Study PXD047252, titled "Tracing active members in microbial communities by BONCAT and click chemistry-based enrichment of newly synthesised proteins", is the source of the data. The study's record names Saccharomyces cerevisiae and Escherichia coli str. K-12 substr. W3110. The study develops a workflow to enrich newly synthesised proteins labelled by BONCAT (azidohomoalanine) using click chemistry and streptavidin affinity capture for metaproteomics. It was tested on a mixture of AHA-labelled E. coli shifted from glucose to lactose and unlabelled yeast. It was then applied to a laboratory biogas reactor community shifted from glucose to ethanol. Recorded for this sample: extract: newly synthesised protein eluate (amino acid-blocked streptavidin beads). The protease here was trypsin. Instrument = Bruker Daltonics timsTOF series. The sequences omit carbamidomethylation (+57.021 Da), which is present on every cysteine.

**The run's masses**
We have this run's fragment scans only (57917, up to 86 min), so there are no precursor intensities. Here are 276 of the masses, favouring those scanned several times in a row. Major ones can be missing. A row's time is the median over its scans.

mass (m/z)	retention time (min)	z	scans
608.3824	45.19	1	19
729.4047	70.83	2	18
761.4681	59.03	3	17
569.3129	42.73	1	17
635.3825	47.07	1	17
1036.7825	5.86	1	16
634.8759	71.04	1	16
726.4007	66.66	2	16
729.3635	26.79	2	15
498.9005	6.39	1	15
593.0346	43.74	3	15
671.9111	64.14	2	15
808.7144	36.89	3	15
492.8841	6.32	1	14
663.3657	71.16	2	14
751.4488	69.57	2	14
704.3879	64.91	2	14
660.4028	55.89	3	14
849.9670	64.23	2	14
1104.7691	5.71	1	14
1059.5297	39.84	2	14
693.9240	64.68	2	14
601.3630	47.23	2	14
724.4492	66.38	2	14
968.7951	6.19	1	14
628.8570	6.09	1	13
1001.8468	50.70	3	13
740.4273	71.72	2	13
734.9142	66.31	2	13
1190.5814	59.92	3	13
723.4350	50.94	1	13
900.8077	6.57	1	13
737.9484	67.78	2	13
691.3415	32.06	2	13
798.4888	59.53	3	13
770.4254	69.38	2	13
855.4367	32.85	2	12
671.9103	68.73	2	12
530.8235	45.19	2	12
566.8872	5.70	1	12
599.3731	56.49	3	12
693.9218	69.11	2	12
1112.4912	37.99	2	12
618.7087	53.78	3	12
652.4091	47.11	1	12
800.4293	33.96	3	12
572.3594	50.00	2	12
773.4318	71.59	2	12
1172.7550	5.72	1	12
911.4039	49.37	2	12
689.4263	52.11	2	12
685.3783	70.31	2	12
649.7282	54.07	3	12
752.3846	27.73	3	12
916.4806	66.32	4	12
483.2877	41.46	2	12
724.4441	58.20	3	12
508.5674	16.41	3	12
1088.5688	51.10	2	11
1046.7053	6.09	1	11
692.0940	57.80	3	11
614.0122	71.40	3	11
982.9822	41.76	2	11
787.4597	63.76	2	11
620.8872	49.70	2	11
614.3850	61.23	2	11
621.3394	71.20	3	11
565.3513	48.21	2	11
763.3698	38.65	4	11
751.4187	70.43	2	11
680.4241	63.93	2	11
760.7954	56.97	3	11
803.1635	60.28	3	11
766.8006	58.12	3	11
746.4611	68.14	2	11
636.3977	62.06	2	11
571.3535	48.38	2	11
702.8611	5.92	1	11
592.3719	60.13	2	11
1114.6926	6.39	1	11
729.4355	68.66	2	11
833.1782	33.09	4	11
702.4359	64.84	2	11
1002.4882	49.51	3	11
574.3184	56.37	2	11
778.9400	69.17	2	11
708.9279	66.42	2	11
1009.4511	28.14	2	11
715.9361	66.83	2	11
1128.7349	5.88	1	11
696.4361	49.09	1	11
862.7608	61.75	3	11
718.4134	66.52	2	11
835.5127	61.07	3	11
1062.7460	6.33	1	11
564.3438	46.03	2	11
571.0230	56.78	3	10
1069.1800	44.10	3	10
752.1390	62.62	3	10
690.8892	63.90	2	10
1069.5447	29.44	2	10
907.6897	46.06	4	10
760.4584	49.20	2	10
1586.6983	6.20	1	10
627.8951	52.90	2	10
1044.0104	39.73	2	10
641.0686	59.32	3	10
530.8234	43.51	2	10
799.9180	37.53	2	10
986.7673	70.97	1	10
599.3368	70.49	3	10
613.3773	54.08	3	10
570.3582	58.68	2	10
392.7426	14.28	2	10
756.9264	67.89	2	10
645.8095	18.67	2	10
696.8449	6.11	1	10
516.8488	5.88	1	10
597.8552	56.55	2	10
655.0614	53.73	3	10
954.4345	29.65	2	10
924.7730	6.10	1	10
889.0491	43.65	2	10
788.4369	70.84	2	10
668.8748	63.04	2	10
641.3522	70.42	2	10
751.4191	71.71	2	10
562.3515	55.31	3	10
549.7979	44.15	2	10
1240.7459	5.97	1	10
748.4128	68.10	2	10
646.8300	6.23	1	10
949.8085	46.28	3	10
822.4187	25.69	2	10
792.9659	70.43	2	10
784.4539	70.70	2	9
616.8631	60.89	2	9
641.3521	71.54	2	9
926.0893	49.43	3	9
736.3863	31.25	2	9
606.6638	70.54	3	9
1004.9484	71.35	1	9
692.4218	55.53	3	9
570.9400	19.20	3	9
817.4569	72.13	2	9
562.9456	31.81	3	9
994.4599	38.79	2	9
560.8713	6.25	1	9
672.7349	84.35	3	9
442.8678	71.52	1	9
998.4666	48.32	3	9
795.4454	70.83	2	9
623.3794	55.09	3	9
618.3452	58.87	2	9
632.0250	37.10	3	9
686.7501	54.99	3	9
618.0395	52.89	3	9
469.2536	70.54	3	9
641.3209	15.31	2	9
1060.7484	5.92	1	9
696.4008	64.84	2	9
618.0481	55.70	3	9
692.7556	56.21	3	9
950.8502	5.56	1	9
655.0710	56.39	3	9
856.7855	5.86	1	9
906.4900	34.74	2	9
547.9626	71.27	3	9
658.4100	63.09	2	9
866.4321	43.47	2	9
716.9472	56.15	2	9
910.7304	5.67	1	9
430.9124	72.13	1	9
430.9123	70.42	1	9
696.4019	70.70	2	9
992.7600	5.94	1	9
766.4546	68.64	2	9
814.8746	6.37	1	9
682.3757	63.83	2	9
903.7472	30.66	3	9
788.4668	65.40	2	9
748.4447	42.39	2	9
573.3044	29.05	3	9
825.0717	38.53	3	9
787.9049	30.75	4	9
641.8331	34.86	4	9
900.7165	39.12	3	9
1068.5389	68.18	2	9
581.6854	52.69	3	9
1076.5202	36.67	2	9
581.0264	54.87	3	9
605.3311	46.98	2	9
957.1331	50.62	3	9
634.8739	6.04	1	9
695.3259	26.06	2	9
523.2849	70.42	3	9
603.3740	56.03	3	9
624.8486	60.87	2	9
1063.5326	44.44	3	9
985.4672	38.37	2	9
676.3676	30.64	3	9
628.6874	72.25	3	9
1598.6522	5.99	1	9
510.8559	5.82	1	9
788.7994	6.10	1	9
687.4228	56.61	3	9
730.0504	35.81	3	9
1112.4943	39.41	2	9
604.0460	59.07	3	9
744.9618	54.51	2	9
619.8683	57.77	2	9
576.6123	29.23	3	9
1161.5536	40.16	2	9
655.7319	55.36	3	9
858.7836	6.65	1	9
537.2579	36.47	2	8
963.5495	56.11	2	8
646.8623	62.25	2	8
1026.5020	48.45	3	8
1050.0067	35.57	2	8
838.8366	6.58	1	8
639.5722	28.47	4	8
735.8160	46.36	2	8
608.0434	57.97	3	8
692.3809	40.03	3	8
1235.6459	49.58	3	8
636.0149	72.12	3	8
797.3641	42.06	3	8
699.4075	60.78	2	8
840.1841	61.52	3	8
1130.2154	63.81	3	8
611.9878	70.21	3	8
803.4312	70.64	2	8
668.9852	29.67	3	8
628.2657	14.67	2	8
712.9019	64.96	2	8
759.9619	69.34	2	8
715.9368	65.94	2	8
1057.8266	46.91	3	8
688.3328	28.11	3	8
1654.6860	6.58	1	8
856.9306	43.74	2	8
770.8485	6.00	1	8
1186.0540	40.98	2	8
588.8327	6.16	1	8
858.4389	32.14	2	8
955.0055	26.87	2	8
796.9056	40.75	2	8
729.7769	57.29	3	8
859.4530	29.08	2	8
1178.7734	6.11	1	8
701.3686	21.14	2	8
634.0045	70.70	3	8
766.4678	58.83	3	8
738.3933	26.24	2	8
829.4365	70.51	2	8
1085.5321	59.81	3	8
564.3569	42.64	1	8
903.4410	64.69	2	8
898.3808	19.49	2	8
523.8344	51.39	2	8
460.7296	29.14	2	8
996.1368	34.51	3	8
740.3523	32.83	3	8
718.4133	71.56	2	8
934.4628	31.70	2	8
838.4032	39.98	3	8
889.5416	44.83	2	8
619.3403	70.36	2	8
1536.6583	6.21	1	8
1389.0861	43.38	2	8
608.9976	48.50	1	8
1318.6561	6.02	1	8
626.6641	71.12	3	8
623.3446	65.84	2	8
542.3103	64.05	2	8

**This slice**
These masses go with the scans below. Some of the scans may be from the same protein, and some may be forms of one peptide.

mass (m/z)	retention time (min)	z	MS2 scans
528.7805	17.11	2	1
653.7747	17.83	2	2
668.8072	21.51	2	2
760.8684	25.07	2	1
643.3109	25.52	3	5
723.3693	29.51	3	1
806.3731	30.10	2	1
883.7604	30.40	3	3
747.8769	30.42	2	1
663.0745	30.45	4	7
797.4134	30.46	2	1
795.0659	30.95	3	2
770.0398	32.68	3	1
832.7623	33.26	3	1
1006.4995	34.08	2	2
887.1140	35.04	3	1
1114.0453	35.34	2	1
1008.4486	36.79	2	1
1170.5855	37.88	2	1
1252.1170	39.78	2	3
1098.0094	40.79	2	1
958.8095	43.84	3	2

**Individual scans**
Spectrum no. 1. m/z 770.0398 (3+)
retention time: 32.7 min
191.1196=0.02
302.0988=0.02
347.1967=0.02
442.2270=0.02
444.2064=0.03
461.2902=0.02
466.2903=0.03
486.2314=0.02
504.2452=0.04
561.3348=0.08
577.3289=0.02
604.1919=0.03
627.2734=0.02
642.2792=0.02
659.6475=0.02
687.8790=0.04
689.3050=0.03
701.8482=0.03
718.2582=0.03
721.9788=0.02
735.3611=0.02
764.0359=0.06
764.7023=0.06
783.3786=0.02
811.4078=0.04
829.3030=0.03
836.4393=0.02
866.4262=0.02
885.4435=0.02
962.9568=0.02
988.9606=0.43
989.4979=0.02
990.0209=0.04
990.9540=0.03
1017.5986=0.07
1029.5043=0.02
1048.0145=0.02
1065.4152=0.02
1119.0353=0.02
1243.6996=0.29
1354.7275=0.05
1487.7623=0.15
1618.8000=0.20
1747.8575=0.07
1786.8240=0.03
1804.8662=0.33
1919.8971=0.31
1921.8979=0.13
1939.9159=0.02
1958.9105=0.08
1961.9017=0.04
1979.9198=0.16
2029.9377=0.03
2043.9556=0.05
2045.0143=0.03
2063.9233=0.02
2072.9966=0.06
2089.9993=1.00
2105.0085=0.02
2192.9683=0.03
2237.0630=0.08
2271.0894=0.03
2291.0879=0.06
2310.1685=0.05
Top candidate: AFLGDGEMDEPESKGAITIATR (prob. 0.99)
Source protein: Pyruvate dehydrogenase E1 component (aceE, P0AFG9)
Assigned peaks:
- y20, 2089.9993
- y19++, 988.9606
- y17, 1804.8662
- y18, 1919.8971
- y12, 1243.6996
- y15, 1618.8000
- y14, 1487.7623
- y5, 561.3348
- y21, 2237.0630
- y19-H2O, 1958.9105
- y16, 1747.8575
- y10, 1017.5986
- precursor-H2O+++, 764.0359
- y13-H2O, 1354.7275
- b19, 1961.9017
- b5, 504.2452
- y19+++, 659.6475
- b10, 1065.4152
- y21++, 1119.0353
- internal-PESK, 442.2270
- a2, 191.1196
- b5-H2O, 486.2314
- internal-DGE, 302.0988

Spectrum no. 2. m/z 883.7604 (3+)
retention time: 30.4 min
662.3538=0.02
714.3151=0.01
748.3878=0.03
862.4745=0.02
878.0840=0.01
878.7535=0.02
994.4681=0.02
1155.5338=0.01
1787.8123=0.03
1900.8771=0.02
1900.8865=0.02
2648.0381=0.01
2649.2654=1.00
Top candidate: ARNEQDGGDLVYFQGHISPGVYAR (prob. 0.60); none of these (prob. 0.40)
Source protein: Pyruvate dehydrogenase E1 component (aceE, P0AFG9), if the peptide is right
Assigned peaks:
- precursor, 2649.2654
- b16, 1787.8123
- b18++, 994.4681
- y6, 662.3538
- b17, 1900.8865
- y8, 862.4745
- b11, 1155.5338
- b6, 714.3151
- precursor-NH3+++, 878.0840

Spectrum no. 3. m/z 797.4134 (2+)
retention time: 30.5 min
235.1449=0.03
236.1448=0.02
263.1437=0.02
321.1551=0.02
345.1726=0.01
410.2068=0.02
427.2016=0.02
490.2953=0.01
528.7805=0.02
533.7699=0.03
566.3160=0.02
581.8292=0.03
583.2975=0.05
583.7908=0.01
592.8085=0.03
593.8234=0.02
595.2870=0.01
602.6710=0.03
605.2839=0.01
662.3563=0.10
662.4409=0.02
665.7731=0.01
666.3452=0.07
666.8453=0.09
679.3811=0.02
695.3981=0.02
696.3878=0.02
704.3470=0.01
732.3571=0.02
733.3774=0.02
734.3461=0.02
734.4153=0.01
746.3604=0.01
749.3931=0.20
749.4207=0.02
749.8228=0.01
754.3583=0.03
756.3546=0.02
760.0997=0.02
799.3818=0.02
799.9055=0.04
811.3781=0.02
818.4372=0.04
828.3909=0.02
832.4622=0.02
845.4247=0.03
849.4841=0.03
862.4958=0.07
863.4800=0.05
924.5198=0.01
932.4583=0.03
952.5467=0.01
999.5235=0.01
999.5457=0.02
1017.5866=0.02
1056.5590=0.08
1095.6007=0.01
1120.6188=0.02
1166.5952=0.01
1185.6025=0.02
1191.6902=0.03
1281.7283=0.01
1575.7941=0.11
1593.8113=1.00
Top candidate: VYFQGHISPGVYAR (prob. 0.99)
Source protein: Pyruvate dehydrogenase E1 component (aceE, P0AFG9)
Assigned peaks:
- precursor, 1593.8113
- y7, 749.3931
- y6, 662.3563
- y12++ isotope, 666.8453
- y10, 1056.5590
- y12++, 666.3452
- a2, 235.1449
- b7, 845.4247
- y11++, 592.8085
- b8, 932.4583
- b2, 263.1437
- y9, 999.5457
- y10++, 528.7805
- b11, 1185.6025
- b3, 410.2068
- b6, 732.3571
- b7-NH3, 828.3909
- b5, 595.2870
- y11-H2O, 1166.5952
- a6, 704.3470

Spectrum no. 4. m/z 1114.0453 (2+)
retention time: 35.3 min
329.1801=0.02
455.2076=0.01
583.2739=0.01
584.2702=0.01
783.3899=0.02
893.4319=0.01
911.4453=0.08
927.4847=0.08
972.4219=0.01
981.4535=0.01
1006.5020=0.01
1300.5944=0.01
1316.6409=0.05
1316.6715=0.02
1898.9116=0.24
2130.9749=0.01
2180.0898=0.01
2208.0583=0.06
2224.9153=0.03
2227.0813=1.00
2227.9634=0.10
Top candidate: NTIPVEEQPEYPGNLELER (prob. 0.90)
Source protein: Pyruvate dehydrogenase E1 component (aceE, P0AFG9)
Assigned peaks:
- precursor, 2227.0813
- y16, 1898.9116
- b8, 911.4453
- y8, 927.4847
- y11, 1316.6409
- b3, 329.1801
- b7, 783.3899
- b8-H2O, 893.4319
- b11, 1300.5944
- internal-PVEEQ, 583.2739
- y17++, 1006.5020

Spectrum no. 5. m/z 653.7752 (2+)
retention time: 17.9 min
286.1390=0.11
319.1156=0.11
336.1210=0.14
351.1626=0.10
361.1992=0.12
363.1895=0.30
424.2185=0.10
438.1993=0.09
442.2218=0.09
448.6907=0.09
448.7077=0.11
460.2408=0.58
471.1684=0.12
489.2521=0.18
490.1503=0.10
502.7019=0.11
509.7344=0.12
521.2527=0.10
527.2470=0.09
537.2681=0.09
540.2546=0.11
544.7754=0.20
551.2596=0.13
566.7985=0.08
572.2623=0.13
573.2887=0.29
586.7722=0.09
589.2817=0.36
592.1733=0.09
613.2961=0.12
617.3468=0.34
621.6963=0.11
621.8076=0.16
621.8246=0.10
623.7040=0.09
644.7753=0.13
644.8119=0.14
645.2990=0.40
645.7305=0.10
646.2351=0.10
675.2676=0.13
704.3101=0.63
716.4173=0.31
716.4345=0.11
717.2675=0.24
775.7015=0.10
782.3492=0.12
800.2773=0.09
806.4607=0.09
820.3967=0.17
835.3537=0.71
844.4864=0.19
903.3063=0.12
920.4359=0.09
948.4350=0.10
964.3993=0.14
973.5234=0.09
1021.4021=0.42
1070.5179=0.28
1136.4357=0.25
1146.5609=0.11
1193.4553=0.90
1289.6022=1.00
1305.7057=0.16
Top candidate: LGDGEMDEPESK (prob. 0.99)
Source protein: Pyruvate dehydrogenase E1 component (aceE, P0AFG9)
Assigned peaks:
- y11, 1193.4553
- y7, 835.3537
- y6, 704.3101
- y4, 460.2408
- y9, 1021.4021
- y5, 589.2817
- y3, 363.1895
- y10, 1136.4357
- y8, 964.3993
- precursor-H2O++, 644.7753
- y5-NH3, 572.2623
- internal-DEPE, 471.1684
- y9-NH3++, 502.7019
- b3, 286.1390
- y4-H2O, 442.2218

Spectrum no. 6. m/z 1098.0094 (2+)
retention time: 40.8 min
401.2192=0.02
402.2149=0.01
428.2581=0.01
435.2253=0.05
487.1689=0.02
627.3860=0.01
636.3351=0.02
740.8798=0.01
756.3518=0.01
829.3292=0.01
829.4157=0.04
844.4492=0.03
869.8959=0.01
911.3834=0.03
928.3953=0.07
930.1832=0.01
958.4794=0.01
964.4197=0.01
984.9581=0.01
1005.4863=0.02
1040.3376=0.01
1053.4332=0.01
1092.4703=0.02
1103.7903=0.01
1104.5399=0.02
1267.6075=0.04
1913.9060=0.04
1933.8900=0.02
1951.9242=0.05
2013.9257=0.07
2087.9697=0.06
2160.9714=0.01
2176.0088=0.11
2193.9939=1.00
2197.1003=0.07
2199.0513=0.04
Top candidate: NEQDGGDLVYFQGHISPGVY (prob. 0.90)
Source protein: Pyruvate dehydrogenase E1 component (aceE, P0AFG9)
Assigned peaks:
- b9, 928.3953
- b19, 2013.9257
- y4, 435.2253
- y18, 1951.9242
- y8, 829.4157
- y11, 1267.6075
- b9-NH3, 911.3834
- b4, 487.1689
- y10, 1104.5399
- y18-H2O, 1933.8900
- b8, 829.3292

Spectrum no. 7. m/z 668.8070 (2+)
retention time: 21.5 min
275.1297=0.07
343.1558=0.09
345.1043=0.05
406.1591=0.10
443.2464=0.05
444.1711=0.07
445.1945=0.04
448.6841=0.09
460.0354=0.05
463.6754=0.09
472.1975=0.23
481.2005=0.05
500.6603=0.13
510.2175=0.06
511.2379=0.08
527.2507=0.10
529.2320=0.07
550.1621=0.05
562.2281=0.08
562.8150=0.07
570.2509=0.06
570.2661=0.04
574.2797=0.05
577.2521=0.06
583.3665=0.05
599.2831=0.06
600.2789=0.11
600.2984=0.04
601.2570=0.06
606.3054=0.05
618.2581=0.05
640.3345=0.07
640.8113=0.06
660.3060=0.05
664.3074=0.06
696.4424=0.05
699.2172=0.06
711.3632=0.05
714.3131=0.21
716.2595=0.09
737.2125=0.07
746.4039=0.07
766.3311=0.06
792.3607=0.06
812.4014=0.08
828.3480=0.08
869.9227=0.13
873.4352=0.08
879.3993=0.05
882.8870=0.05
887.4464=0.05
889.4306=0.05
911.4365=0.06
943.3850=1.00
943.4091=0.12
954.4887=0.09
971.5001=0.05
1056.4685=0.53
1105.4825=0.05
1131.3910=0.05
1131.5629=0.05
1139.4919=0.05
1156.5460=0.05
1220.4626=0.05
Top candidate: ARNEQDGGDLVY (prob. 0.60); none of these (prob. 0.40)
Source protein: Pyruvate dehydrogenase E1 component (aceE, P0AFG9), if the peptide is right
Assigned peaks:
- b9, 943.3850
- b10, 1056.4685
- b9++, 472.1975
- b6, 714.3131
- b9-NH3++, 463.6754
- b8, 828.3480
- b5, 599.2831
- precursor-NH3++, 660.3060
- internal-DGGD, 345.1043

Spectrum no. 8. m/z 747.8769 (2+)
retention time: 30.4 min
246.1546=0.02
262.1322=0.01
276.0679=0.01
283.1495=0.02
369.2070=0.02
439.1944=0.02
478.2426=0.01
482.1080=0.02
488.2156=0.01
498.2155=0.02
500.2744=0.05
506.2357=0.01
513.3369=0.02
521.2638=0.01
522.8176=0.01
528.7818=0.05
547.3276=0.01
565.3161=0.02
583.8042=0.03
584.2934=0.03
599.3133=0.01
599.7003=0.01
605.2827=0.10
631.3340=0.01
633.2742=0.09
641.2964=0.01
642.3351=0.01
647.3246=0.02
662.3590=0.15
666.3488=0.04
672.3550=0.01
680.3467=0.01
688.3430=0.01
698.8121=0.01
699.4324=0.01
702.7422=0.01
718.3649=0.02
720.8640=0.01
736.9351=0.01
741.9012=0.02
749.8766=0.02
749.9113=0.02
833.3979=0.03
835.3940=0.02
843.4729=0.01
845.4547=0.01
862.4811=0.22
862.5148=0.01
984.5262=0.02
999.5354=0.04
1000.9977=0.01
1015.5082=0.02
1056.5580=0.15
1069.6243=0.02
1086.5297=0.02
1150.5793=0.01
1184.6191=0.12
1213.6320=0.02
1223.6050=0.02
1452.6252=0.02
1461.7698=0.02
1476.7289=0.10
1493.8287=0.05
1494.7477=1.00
Relative to scan 3, the neutral mass is about 99.07 Da lighter. The peaks in common include that scan's y6, y9, y10, y10++ and y12++. Moved by the same mass: scan 3's b6 to 633.2742 (b5 here), b8 to 833.3979 (b7 here), b11 to 1086.5297 (b10 here).
Top candidate: YFQGHISPGVYAR (prob. 0.99)
Source protein: Pyruvate dehydrogenase E1 component (aceE, P0AFG9)
Assigned peaks:
- precursor, 1494.7477
- y8, 862.4811
- y6, 662.3590
- y10, 1056.5580
- y11, 1184.6191
- a5, 605.2827
- b5, 633.2742
- y10++, 528.7818
- y9++, 500.2744
- y9, 999.5354
- y12++, 666.3488
- b7, 833.3979
- y11-H2O++, 583.8042
- y11-NH3++, 584.2934
- y2, 246.1546
- b3, 439.1944
- a2, 283.1495
- b10, 1086.5297
- y5, 565.3161
- y8-NH3, 845.4547

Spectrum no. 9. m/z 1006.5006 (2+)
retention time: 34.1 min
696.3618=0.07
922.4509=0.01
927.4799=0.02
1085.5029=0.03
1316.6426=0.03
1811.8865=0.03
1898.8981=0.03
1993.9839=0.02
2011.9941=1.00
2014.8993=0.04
Relative to scan 4, the neutral mass is about 215.09 Da lighter. Shared peaks include that scan's y8, y11 and y16. Moved by the same mass: that scan's b8 to 696.3618 (b6 here), b11 to 1085.5029 (b9 here).
Top candidate: IPVEEQPEYPGNLELER (prob. 0.90)
Source protein: Pyruvate dehydrogenase E1 component (aceE, P0AFG9)
Assigned peaks:
- precursor, 2011.9941
- b6, 696.3618
- y16, 1898.8981
- y11, 1316.6426
- b9, 1085.5029
- y8, 927.4799
- b8, 922.4509

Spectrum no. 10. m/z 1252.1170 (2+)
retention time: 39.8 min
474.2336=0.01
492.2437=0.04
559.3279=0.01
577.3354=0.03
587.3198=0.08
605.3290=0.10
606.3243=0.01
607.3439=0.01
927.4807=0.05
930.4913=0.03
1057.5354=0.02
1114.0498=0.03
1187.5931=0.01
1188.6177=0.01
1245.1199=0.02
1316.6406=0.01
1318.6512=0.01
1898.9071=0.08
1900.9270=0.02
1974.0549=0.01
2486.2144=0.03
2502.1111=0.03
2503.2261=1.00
Compared with scan 4, the neutral mass is about 276.14 Da heavier. Recurring here: scan 4's y8, y11 and y16. Shifted by that mass: scan 4's b3 to 605.3290 (b5 here), b8 to 1187.5931 (b10 here).
Top candidate: YINTIPVEEQPEYPGNLELER (prob. 0.90)
Source protein: Pyruvate dehydrogenase E1 component (aceE, P0AFG9)
Assigned peaks:
- precursor, 2503.2261
- b5, 605.3290
- y16, 1898.9071
- b5-H2O, 587.3198
- y8, 927.4807
- b4, 492.2437
- a5, 577.3354
- y19++, 1114.0498
- b8, 930.4913
- y11, 1316.6406
- b4-H2O, 474.2336
- b10, 1187.5931

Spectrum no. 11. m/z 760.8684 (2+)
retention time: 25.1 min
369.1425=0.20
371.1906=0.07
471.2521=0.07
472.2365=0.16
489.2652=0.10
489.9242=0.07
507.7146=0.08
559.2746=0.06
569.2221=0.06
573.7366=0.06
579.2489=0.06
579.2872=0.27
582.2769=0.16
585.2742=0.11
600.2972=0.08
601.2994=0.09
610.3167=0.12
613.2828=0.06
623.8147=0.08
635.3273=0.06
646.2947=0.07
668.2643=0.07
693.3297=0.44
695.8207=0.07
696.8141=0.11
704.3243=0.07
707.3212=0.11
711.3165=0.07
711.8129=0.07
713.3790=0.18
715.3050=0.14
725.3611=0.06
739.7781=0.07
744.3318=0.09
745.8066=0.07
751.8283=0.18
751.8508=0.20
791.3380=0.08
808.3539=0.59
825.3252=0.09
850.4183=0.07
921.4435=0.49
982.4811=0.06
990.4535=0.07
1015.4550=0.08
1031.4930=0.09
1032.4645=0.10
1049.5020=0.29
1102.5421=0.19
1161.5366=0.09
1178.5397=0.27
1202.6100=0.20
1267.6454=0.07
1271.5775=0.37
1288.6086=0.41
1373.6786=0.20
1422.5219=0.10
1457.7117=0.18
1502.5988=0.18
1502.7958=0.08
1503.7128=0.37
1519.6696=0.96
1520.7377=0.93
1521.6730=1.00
Top candidate: LTQEQLDNFRQE (prob. 0.99)
Source protein: Pyruvate dehydrogenase E1 component (aceE, P0AFG9)
Assigned peaks:
- precursor, 1520.7377
- y6, 808.3539
- y7, 921.4435
- y5, 693.3297
- y10-H2O, 1288.6086
- y8, 1049.5020
- y4, 579.2872
- y9, 1178.5397
- precursor-H2O++, 751.8508
- b11, 1373.6786
- b6, 713.3790
- b5-H2O, 582.2769
- b4, 472.2365
- y8-NH3, 1032.4645
- y8-H2O, 1031.4930
- b5, 600.2972
- y6-NH3, 791.3380
- internal-EQL, 371.1906
- y11-NH3++, 695.8207
- y11++, 704.3243

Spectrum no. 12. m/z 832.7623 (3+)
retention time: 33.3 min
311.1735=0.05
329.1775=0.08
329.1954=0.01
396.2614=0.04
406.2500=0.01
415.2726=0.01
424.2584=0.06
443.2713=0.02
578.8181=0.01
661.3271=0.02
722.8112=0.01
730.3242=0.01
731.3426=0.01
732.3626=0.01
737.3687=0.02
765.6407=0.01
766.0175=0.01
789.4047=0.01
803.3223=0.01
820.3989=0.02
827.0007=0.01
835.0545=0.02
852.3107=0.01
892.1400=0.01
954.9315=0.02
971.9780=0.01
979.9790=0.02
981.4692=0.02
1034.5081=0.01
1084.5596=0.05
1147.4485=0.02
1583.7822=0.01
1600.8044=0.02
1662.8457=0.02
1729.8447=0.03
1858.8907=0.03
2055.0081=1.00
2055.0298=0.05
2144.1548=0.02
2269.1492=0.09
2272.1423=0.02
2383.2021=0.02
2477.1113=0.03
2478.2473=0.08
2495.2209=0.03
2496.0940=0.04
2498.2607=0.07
Top candidate: INTIPVEEQPEYPGNLELERR (prob. 0.90)
Source protein: Pyruvate dehydrogenase E1 component (aceE, P0AFG9)
Assigned peaks:
- y17, 2055.0081
- y19, 2269.1492
- b3, 329.1775
- b4-H2O, 424.2584
- y18++, 1084.5596
- b3-H2O, 311.1735
- y15, 1858.8907
- y14, 1729.8447
- y13, 1600.8044
- y20, 2383.2021
- y13-NH3, 1583.7822

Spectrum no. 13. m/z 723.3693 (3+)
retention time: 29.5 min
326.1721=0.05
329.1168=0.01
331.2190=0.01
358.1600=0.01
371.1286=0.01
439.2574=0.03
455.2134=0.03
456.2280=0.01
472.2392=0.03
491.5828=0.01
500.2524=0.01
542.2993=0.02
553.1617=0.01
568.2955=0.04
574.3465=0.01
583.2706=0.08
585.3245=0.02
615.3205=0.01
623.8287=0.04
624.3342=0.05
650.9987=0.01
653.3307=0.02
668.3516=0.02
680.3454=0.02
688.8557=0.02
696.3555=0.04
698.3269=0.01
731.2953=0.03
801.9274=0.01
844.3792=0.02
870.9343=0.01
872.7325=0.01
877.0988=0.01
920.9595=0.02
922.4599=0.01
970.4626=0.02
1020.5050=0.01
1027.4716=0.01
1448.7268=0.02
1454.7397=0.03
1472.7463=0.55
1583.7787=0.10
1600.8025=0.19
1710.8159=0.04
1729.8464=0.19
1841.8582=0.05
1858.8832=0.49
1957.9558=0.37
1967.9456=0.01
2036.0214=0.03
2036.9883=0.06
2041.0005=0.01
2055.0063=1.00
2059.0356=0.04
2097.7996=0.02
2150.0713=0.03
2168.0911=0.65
Against scan 9, the neutral mass is about 156.10 Da heavier. Recurring here: that scan's b6. Shifted by that mass: that scan's y11 to 1472.7463 (y12 here), y16 to 2055.0063 (y17 here).
Top candidate: IPVEEQPEYPGNLELERR (prob. 0.99)
Source protein: Pyruvate dehydrogenase E1 component (aceE, P0AFG9)
Assigned peaks:
- y17, 2055.0063
- precursor, 2168.0911
- y12, 1472.7463
- y15, 1858.8832
- y16, 1957.9558
- y14, 1729.8464
- y13, 1600.8025
- y13-NH3, 1583.7787
- internal-PVEEQ, 583.2706
- y17-H2O, 2036.9883
- internal-PGNLEL, 624.3342
- internal-PVE, 326.1721
- y15-NH3, 1841.8582
- y10++, 623.8287
- b5, 568.2955
- b6, 696.3555
- b4, 439.2574
- y12-H2O, 1454.7397
- internal-PVEE, 455.2134
- y9++, 542.2993
- y10-NH3++, 615.3205
- y2, 331.2190
- internal-VEE, 358.1600

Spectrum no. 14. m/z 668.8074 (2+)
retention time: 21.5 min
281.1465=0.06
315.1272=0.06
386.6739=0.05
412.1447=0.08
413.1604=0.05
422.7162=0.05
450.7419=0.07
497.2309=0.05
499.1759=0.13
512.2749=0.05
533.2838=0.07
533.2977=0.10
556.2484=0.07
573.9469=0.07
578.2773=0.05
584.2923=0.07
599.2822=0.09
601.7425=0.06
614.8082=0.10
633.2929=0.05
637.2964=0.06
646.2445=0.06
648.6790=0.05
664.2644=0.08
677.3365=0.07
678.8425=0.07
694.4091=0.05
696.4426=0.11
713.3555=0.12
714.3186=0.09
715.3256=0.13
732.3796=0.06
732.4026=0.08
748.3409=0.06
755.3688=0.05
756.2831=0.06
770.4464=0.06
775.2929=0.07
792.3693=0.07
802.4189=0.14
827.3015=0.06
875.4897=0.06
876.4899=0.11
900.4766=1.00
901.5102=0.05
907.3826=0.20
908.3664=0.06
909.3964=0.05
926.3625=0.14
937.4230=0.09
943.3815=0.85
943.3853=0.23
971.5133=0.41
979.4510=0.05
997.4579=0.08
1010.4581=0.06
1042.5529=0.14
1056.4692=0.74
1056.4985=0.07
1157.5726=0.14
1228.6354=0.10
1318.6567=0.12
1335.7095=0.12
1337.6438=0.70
Top candidate: ARNEQDGGDLVY (prob. 0.99)
Source protein: Pyruvate dehydrogenase E1 component (aceE, P0AFG9)
Assigned peaks:
- b10, 1056.4692
- b9, 943.3853
- b9-NH3, 926.3625
- b5, 599.2822
- b6, 714.3186
- y2, 281.1465
- b11++, 578.2773
- y11++, 633.2929

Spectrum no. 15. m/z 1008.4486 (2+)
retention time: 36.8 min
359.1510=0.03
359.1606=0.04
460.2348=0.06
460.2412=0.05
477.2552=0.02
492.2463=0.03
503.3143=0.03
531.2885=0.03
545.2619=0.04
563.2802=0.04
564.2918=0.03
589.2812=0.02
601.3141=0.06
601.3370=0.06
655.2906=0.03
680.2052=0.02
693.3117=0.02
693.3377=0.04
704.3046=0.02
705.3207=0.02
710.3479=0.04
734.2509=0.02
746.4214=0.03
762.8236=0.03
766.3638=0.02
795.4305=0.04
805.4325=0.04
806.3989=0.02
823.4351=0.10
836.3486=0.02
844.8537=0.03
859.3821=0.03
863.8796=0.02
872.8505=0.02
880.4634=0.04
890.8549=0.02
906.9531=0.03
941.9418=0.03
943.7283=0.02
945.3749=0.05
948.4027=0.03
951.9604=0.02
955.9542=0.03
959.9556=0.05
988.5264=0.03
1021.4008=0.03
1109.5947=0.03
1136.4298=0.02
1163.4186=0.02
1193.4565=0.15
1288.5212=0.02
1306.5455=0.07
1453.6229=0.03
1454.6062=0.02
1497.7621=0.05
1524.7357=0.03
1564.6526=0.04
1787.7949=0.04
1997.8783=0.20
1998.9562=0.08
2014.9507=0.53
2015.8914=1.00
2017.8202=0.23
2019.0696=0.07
Compared with scan 5, the neutral mass is about 709.35 Da heavier. The peaks in common include that scan's y4, y5, y6, y9, y10 and y11.
Top candidate: QTVYAFLGDGEMDEPESK (prob. 0.99)
Source protein: Pyruvate dehydrogenase E1 component (aceE, P0AFG9)
Assigned peaks:
- precursor, 2015.8914
- y11, 1193.4565
- b7, 823.4351
- y12, 1306.5455
- y4, 460.2412
- b5, 563.2802
- b5-H2O, 545.2619
- b6, 710.3479
- b8, 880.4634
- b7-H2O, 805.4325
- y13, 1453.6229
- y9, 1021.4008
- b4, 492.2463
- y14++, 762.8236
- b7-NH3, 806.3989
- b6-NH3, 693.3117
- y12-H2O, 1288.5212
- y5, 589.2812
- y6, 704.3046
- y10, 1136.4298

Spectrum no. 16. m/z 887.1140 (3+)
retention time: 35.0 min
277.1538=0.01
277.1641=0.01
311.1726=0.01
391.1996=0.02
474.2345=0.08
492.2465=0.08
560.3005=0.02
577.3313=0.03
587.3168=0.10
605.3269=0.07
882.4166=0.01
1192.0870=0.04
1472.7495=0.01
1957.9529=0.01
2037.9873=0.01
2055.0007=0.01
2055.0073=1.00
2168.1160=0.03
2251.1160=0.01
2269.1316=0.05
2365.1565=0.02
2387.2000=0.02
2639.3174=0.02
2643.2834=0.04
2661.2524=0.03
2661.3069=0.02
Relative to scan 10, the neutral mass is about 156.10 Da heavier. Shared peaks include that scan's b4 and b5. Moved by the same mass, divided by the ion's charge: that scan's y11 to 1472.7495 (y12 here), y16 to 2055.0073 (y17 here), y19++ to 1192.0870 (y20++ here).
Top candidate: YINTIPVEEQPEYPGNLELERR (prob. 0.90)
Source protein: Pyruvate dehydrogenase E1 component (aceE, P0AFG9)
Assigned peaks:
- y17, 2055.0073
- b5-H2O, 587.3168
- b4-H2O, 474.2345
- b4, 492.2465
- b5, 605.3269
- y19, 2269.1316
- y20++, 1192.0870
- a5, 577.3313
- y18, 2168.1160
- b3, 391.1996
- y20-H2O, 2365.1565
- b2, 277.1538
- b17, 1957.9529
- y19-H2O, 2251.1160
- y17-NH3, 2037.9873
- y12, 1472.7495

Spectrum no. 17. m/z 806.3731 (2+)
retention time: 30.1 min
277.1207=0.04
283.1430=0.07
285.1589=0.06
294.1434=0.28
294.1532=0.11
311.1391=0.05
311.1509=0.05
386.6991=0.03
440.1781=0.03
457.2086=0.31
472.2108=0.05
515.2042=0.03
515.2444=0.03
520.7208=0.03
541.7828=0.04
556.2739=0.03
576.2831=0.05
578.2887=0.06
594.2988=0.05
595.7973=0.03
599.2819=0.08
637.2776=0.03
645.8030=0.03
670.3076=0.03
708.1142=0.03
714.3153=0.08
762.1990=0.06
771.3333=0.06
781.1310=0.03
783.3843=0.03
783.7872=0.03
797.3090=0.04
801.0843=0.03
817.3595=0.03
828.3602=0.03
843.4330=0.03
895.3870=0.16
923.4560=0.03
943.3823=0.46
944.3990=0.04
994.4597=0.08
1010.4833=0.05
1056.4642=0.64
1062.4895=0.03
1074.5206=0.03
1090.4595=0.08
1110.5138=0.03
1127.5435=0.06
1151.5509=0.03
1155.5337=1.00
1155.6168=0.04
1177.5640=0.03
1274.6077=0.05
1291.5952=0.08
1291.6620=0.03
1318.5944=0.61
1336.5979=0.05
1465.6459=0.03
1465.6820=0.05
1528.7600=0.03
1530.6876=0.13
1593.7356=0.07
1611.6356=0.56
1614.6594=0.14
Against scan 14, the neutral mass is about 275.13 Da heavier. The peaks in common include scan 14's b5, b6, b9 and b10. Moved by the same mass: that scan's y2 to 556.2739 (y4 here).
Top candidate: ARNEQDGGDLVYFQ (prob. 0.99)
Source protein: Pyruvate dehydrogenase E1 component (aceE, P0AFG9)
Assigned peaks:
- b11, 1155.5337
- b10, 1056.4642
- b12, 1318.5944
- b9, 943.3823
- y3, 457.2086
- y2, 294.1434
- b6, 714.3153
- b5, 599.2819
- internal-YF-CO, 283.1430
- a11, 1127.5435
- b7, 771.3333
- internal-YF, 311.1391
- y2-NH3, 277.1207
- y4, 556.2739
- y3-NH3, 440.1781
- b8, 828.3602

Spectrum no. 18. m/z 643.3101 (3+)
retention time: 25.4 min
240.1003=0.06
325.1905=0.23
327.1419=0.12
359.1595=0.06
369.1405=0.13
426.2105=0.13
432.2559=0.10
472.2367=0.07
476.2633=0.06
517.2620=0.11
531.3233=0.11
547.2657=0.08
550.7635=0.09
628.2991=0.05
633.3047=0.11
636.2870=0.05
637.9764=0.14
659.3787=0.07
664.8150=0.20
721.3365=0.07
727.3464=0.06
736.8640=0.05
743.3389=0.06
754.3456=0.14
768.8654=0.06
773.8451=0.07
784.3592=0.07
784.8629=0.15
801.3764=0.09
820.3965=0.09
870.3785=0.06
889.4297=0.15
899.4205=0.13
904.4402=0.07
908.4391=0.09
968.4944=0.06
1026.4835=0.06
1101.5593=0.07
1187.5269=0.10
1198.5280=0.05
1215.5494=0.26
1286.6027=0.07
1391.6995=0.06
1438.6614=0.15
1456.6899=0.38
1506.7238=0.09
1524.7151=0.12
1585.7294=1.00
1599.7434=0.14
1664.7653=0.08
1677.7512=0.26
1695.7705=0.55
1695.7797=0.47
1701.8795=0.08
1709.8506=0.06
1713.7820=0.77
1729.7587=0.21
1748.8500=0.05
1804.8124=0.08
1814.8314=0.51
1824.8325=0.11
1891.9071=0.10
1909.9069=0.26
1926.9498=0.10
Relative to scan 11, this peptide measures about 407.19 Da heavier. Recurring here: scan 11's b4. Moved by the same mass: that scan's y6 to 1215.5494 (y10 here), y8 to 1456.6899 (y12 here), y9 to 1585.7294 (y13 here).
Top candidate: LTQEQLDNFRQEVHGN (prob. 0.99)
Source protein: Pyruvate dehydrogenase E1 component (aceE, P0AFG9)
Assigned peaks:
- y13, 1585.7294
- y14, 1713.7820
- y15, 1814.8314
- y14-H2O, 1695.7797
- y12, 1456.6899
- y10, 1215.5494
- b3-H2O, 325.1905
- y11++, 664.8150
- b15-H2O++, 889.4297
- y12-H2O, 1438.6614
- y13-NH3++, 784.8629
- y15-NH3++, 899.4205
- y4, 426.2105
- y3, 327.1419
- y9++, 550.7635
- b4, 472.2367
- y13-H2O++, 784.3592
- b12-NH3++, 743.3389
- y10-NH3, 1198.5280

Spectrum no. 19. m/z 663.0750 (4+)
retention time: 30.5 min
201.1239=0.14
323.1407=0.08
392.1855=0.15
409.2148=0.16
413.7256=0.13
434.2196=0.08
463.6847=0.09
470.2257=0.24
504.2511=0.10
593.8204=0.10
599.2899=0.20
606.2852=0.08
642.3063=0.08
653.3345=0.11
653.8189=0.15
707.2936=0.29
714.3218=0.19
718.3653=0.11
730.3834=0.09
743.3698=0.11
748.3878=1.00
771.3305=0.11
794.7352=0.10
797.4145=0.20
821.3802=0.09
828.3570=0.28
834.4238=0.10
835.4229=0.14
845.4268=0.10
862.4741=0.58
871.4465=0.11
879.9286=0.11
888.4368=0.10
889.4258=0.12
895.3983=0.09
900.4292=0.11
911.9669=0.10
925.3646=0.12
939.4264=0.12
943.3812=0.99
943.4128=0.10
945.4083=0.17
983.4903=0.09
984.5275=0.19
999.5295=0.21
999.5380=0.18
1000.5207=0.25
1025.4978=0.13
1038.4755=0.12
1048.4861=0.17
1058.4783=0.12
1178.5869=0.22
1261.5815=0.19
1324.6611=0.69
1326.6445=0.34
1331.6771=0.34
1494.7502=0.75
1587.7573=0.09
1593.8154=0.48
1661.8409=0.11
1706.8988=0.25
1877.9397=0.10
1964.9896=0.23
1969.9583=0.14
Relative to scan 17, the neutral mass is about 1037.54 Da heavier. Shared peaks include that scan's b5, b6, b7, b8 and b9. Moved by the same mass: that scan's y2 to 1331.6771 (y12 here), y3 to 1494.7502 (y13 here), y4 to 1593.8154 (y14 here).
Top candidate: ARNEQDGGDLVYFQGHISPGVYAR (prob. 0.90)
Source protein: Pyruvate dehydrogenase E1 component (aceE, P0AFG9)
Assigned peaks:
- b9, 943.3812
- y13, 1494.7502
- y8, 862.4741
- y14, 1593.8154
- y12, 1331.6771
- b8, 828.3570
- y15, 1706.8988
- b5, 599.2899
- y14++, 797.4145
- b6, 714.3218
- y9, 999.5380
- y3, 409.2148
- y3-NH3, 392.1855
- internal-IS, 201.1239
- b9-H2O, 925.3646
- b10-H2O, 1038.4755
- b7, 771.3305
- y15-NH3++, 845.4268
- b9-NH3++, 463.6847

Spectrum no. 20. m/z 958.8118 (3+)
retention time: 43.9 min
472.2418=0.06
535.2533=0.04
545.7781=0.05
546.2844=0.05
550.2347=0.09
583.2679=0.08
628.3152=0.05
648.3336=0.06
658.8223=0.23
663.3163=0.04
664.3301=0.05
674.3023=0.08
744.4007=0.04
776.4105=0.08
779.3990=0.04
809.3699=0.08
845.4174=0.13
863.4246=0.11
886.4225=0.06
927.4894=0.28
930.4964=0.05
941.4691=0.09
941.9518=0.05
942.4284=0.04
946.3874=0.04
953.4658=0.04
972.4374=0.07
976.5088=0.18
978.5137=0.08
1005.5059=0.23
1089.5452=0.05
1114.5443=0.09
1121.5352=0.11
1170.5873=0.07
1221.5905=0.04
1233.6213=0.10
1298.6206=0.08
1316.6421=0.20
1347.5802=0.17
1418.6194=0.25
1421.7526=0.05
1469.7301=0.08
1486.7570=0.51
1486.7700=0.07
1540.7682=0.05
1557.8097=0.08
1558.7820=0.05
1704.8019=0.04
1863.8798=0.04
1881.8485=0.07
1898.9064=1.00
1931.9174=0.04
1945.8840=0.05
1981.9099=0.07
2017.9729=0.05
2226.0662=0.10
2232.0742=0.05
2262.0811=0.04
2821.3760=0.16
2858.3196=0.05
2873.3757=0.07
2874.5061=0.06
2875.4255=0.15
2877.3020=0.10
Compared with scan 10, this peptide measures about 371.19 Da heavier. Shared peaks include that scan's y8, y11 and y16. Moved by the same mass: that scan's b4 to 863.4246 (b8 here), b5 to 976.5088 (b9 here), b10 to 1558.7820 (b14 here).
Top candidate: GISNYINTIPVEEQPEYPGNLELER (prob. 0.90)
Source protein: Pyruvate dehydrogenase E1 component (aceE, P0AFG9)
Assigned peaks:
- y16, 1898.9064
- y8, 927.4894
- y11++, 658.8223
- y11, 1316.6421
- b9, 976.5088
- b8-H2O, 845.4174
- b8, 863.4246
- internal-PVEEQ, 583.2679
- y11-H2O, 1298.6206
- y20++, 1170.5873
- b6, 648.3336
- y4, 546.2844
- b14, 1558.7820
- b14-H2O, 1540.7682
- y9++, 545.7781
- b5, 535.2533

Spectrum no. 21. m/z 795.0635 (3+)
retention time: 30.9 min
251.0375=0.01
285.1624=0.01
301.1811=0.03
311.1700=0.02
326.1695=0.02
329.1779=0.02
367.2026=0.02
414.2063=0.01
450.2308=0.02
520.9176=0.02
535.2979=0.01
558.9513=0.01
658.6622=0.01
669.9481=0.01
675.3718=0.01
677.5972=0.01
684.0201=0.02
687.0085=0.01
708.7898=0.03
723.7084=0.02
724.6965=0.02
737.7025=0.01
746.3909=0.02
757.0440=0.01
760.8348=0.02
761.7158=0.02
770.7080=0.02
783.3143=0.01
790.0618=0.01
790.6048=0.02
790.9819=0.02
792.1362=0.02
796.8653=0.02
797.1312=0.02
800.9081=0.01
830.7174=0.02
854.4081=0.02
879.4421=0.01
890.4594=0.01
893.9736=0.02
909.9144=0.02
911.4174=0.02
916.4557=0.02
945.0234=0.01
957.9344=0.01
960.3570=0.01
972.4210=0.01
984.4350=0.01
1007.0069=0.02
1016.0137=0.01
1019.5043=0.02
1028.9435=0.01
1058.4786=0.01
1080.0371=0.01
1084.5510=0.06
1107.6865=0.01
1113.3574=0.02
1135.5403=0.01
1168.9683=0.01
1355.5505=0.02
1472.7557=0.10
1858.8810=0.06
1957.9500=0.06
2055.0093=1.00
Compared with scan 12, the neutral mass is about 113.10 Da lighter. Recurring here: scan 12's y15, y17 and y18++.
Top candidate: NTIPVEEQPEYPGNLELERR (prob. 0.90)
Source protein: Pyruvate dehydrogenase E1 component (aceE, P0AFG9)
Assigned peaks:
- y17, 2055.0093
- y12, 1472.7557
- y15, 1858.8810
- y18++, 1084.5510
- y16, 1957.9500
- a3, 301.1811
- b3, 329.1779
- b3-H2O, 311.1700
- y17-NH3++, 1019.5043
- internal-PVE, 326.1695
- y13++, 800.9081

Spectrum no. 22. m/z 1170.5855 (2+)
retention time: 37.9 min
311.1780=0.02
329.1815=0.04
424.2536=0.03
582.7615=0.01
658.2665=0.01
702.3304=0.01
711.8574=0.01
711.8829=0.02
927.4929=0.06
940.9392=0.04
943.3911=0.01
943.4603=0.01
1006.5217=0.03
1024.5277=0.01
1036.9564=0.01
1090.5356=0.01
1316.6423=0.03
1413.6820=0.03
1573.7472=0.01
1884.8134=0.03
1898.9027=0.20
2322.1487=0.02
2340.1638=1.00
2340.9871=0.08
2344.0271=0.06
Compared with scan 4, this peptide measures about 113.08 Da heavier. Recurring here: scan 4's y8, y11 and y16. Moved by the same mass: that scan's b8 to 1024.5277 (b9 here), b11 to 1413.6820 (b12 here).
Top candidate: INTIPVEEQPEYPGNLELER (prob. 0.90)
Source protein: Pyruvate dehydrogenase E1 component (aceE, P0AFG9)
Assigned peaks:
- precursor, 2340.1638
- y16, 1898.9027
- y8, 927.4929
- y16-H2O++, 940.9392
- b3, 329.1815
- b12, 1413.6820
- y11, 1316.6423
- b4-H2O, 424.2536
- b9, 1024.5277
- y9, 1090.5356
- y13, 1573.7472

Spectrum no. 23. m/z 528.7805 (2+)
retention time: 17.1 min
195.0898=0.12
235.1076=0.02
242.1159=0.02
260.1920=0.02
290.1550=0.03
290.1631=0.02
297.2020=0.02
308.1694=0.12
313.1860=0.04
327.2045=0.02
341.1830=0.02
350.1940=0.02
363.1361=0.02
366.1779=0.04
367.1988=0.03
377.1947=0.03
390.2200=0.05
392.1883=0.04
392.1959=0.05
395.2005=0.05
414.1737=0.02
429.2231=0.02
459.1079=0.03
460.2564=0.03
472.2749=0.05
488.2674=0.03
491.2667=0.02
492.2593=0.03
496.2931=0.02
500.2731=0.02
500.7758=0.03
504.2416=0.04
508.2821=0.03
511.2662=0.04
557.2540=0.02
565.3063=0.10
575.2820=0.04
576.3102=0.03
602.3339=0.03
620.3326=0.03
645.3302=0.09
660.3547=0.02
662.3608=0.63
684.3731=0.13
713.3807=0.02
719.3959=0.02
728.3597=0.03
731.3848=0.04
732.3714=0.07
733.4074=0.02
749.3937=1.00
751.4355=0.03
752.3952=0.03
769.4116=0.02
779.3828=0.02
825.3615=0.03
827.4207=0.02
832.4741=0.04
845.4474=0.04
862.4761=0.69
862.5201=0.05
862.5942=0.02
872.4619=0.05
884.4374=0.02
Relative to scan 8, this peptide measures about 438.19 Da lighter. The peaks in common include scan 8's y5, y6, y8 and y9++. Moved by the same mass: scan 8's b7 to 395.2005 (b4 here).
Top candidate: GHISPGVYAR (prob. 0.99)
Source protein: Pyruvate dehydrogenase E1 component (aceE, P0AFG9)
Assigned peaks:
- y7, 749.3937
- y8, 862.4761
- y6, 662.3608
- b2, 195.0898
- b3, 308.1694
- y5, 565.3063
- y6-NH3, 645.3302
- y7-NH3, 732.3714
- y3-NH3, 392.1959
- b4, 395.2005
- y7-H2O, 731.3848
- y8-NH3, 845.4474
- b5, 492.2593
- y4, 508.2821
- b4-H2O, 377.1947
- internal-YA, 235.1076
- internal-SPGV, 341.1830
- y9++, 500.2731
- y4-NH3, 491.2667
- b3-H2O, 290.1631

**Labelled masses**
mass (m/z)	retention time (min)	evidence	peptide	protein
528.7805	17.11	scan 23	GHISPGVYAR	aceE
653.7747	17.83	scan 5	LGDGEMDEPESK	aceE
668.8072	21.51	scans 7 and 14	ARNEQDGGDLVY	aceE
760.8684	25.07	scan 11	LTQEQLDNFRQE	aceE
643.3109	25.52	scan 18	LTQEQLDNFRQEVHGN	aceE
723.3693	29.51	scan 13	IPVEEQPEYPGNLELERR	aceE
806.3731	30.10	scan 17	ARNEQDGGDLVYFQ	aceE
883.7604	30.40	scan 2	ARNEQDGGDLVYFQGHISPGVYAR (uncertain)	aceE, if the peptide is right
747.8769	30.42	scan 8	YFQGHISPGVYAR	aceE
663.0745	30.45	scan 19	ARNEQDGGDLVYFQGHISPGVYAR	aceE
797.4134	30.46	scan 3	VYFQGHISPGVYAR	aceE
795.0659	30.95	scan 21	NTIPVEEQPEYPGNLELERR	aceE
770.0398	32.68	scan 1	AFLGDGEMDEPESKGAITIATR	aceE
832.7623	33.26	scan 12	INTIPVEEQPEYPGNLELERR	aceE
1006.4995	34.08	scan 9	IPVEEQPEYPGNLELER	aceE
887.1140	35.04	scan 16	YINTIPVEEQPEYPGNLELERR	aceE
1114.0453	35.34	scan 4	NTIPVEEQPEYPGNLELER	aceE
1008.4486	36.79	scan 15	QTVYAFLGDGEMDEPESK	aceE
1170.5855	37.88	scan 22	INTIPVEEQPEYPGNLELER	aceE
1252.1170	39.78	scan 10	YINTIPVEEQPEYPGNLELER	aceE
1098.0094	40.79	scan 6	NEQDGGDLVYFQGHISPGVY	aceE
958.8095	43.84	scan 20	GISNYINTIPVEEQPEYPGNLELER	aceE

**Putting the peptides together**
- Scans 1, 3, 4, 5, 6, 8, 9, 10, 11, 12, 13, 14, 15, 16, 17, 18, 19, 20, 21, 22 and 23: 21 peptides of Pyruvate dehydrogenase E1 component (aceE, P0AFG9). These scans cover residues 56-81, 128-151, 158-173 and 223-248 of its 887 residues. Scans 2 and 7 may belong here too.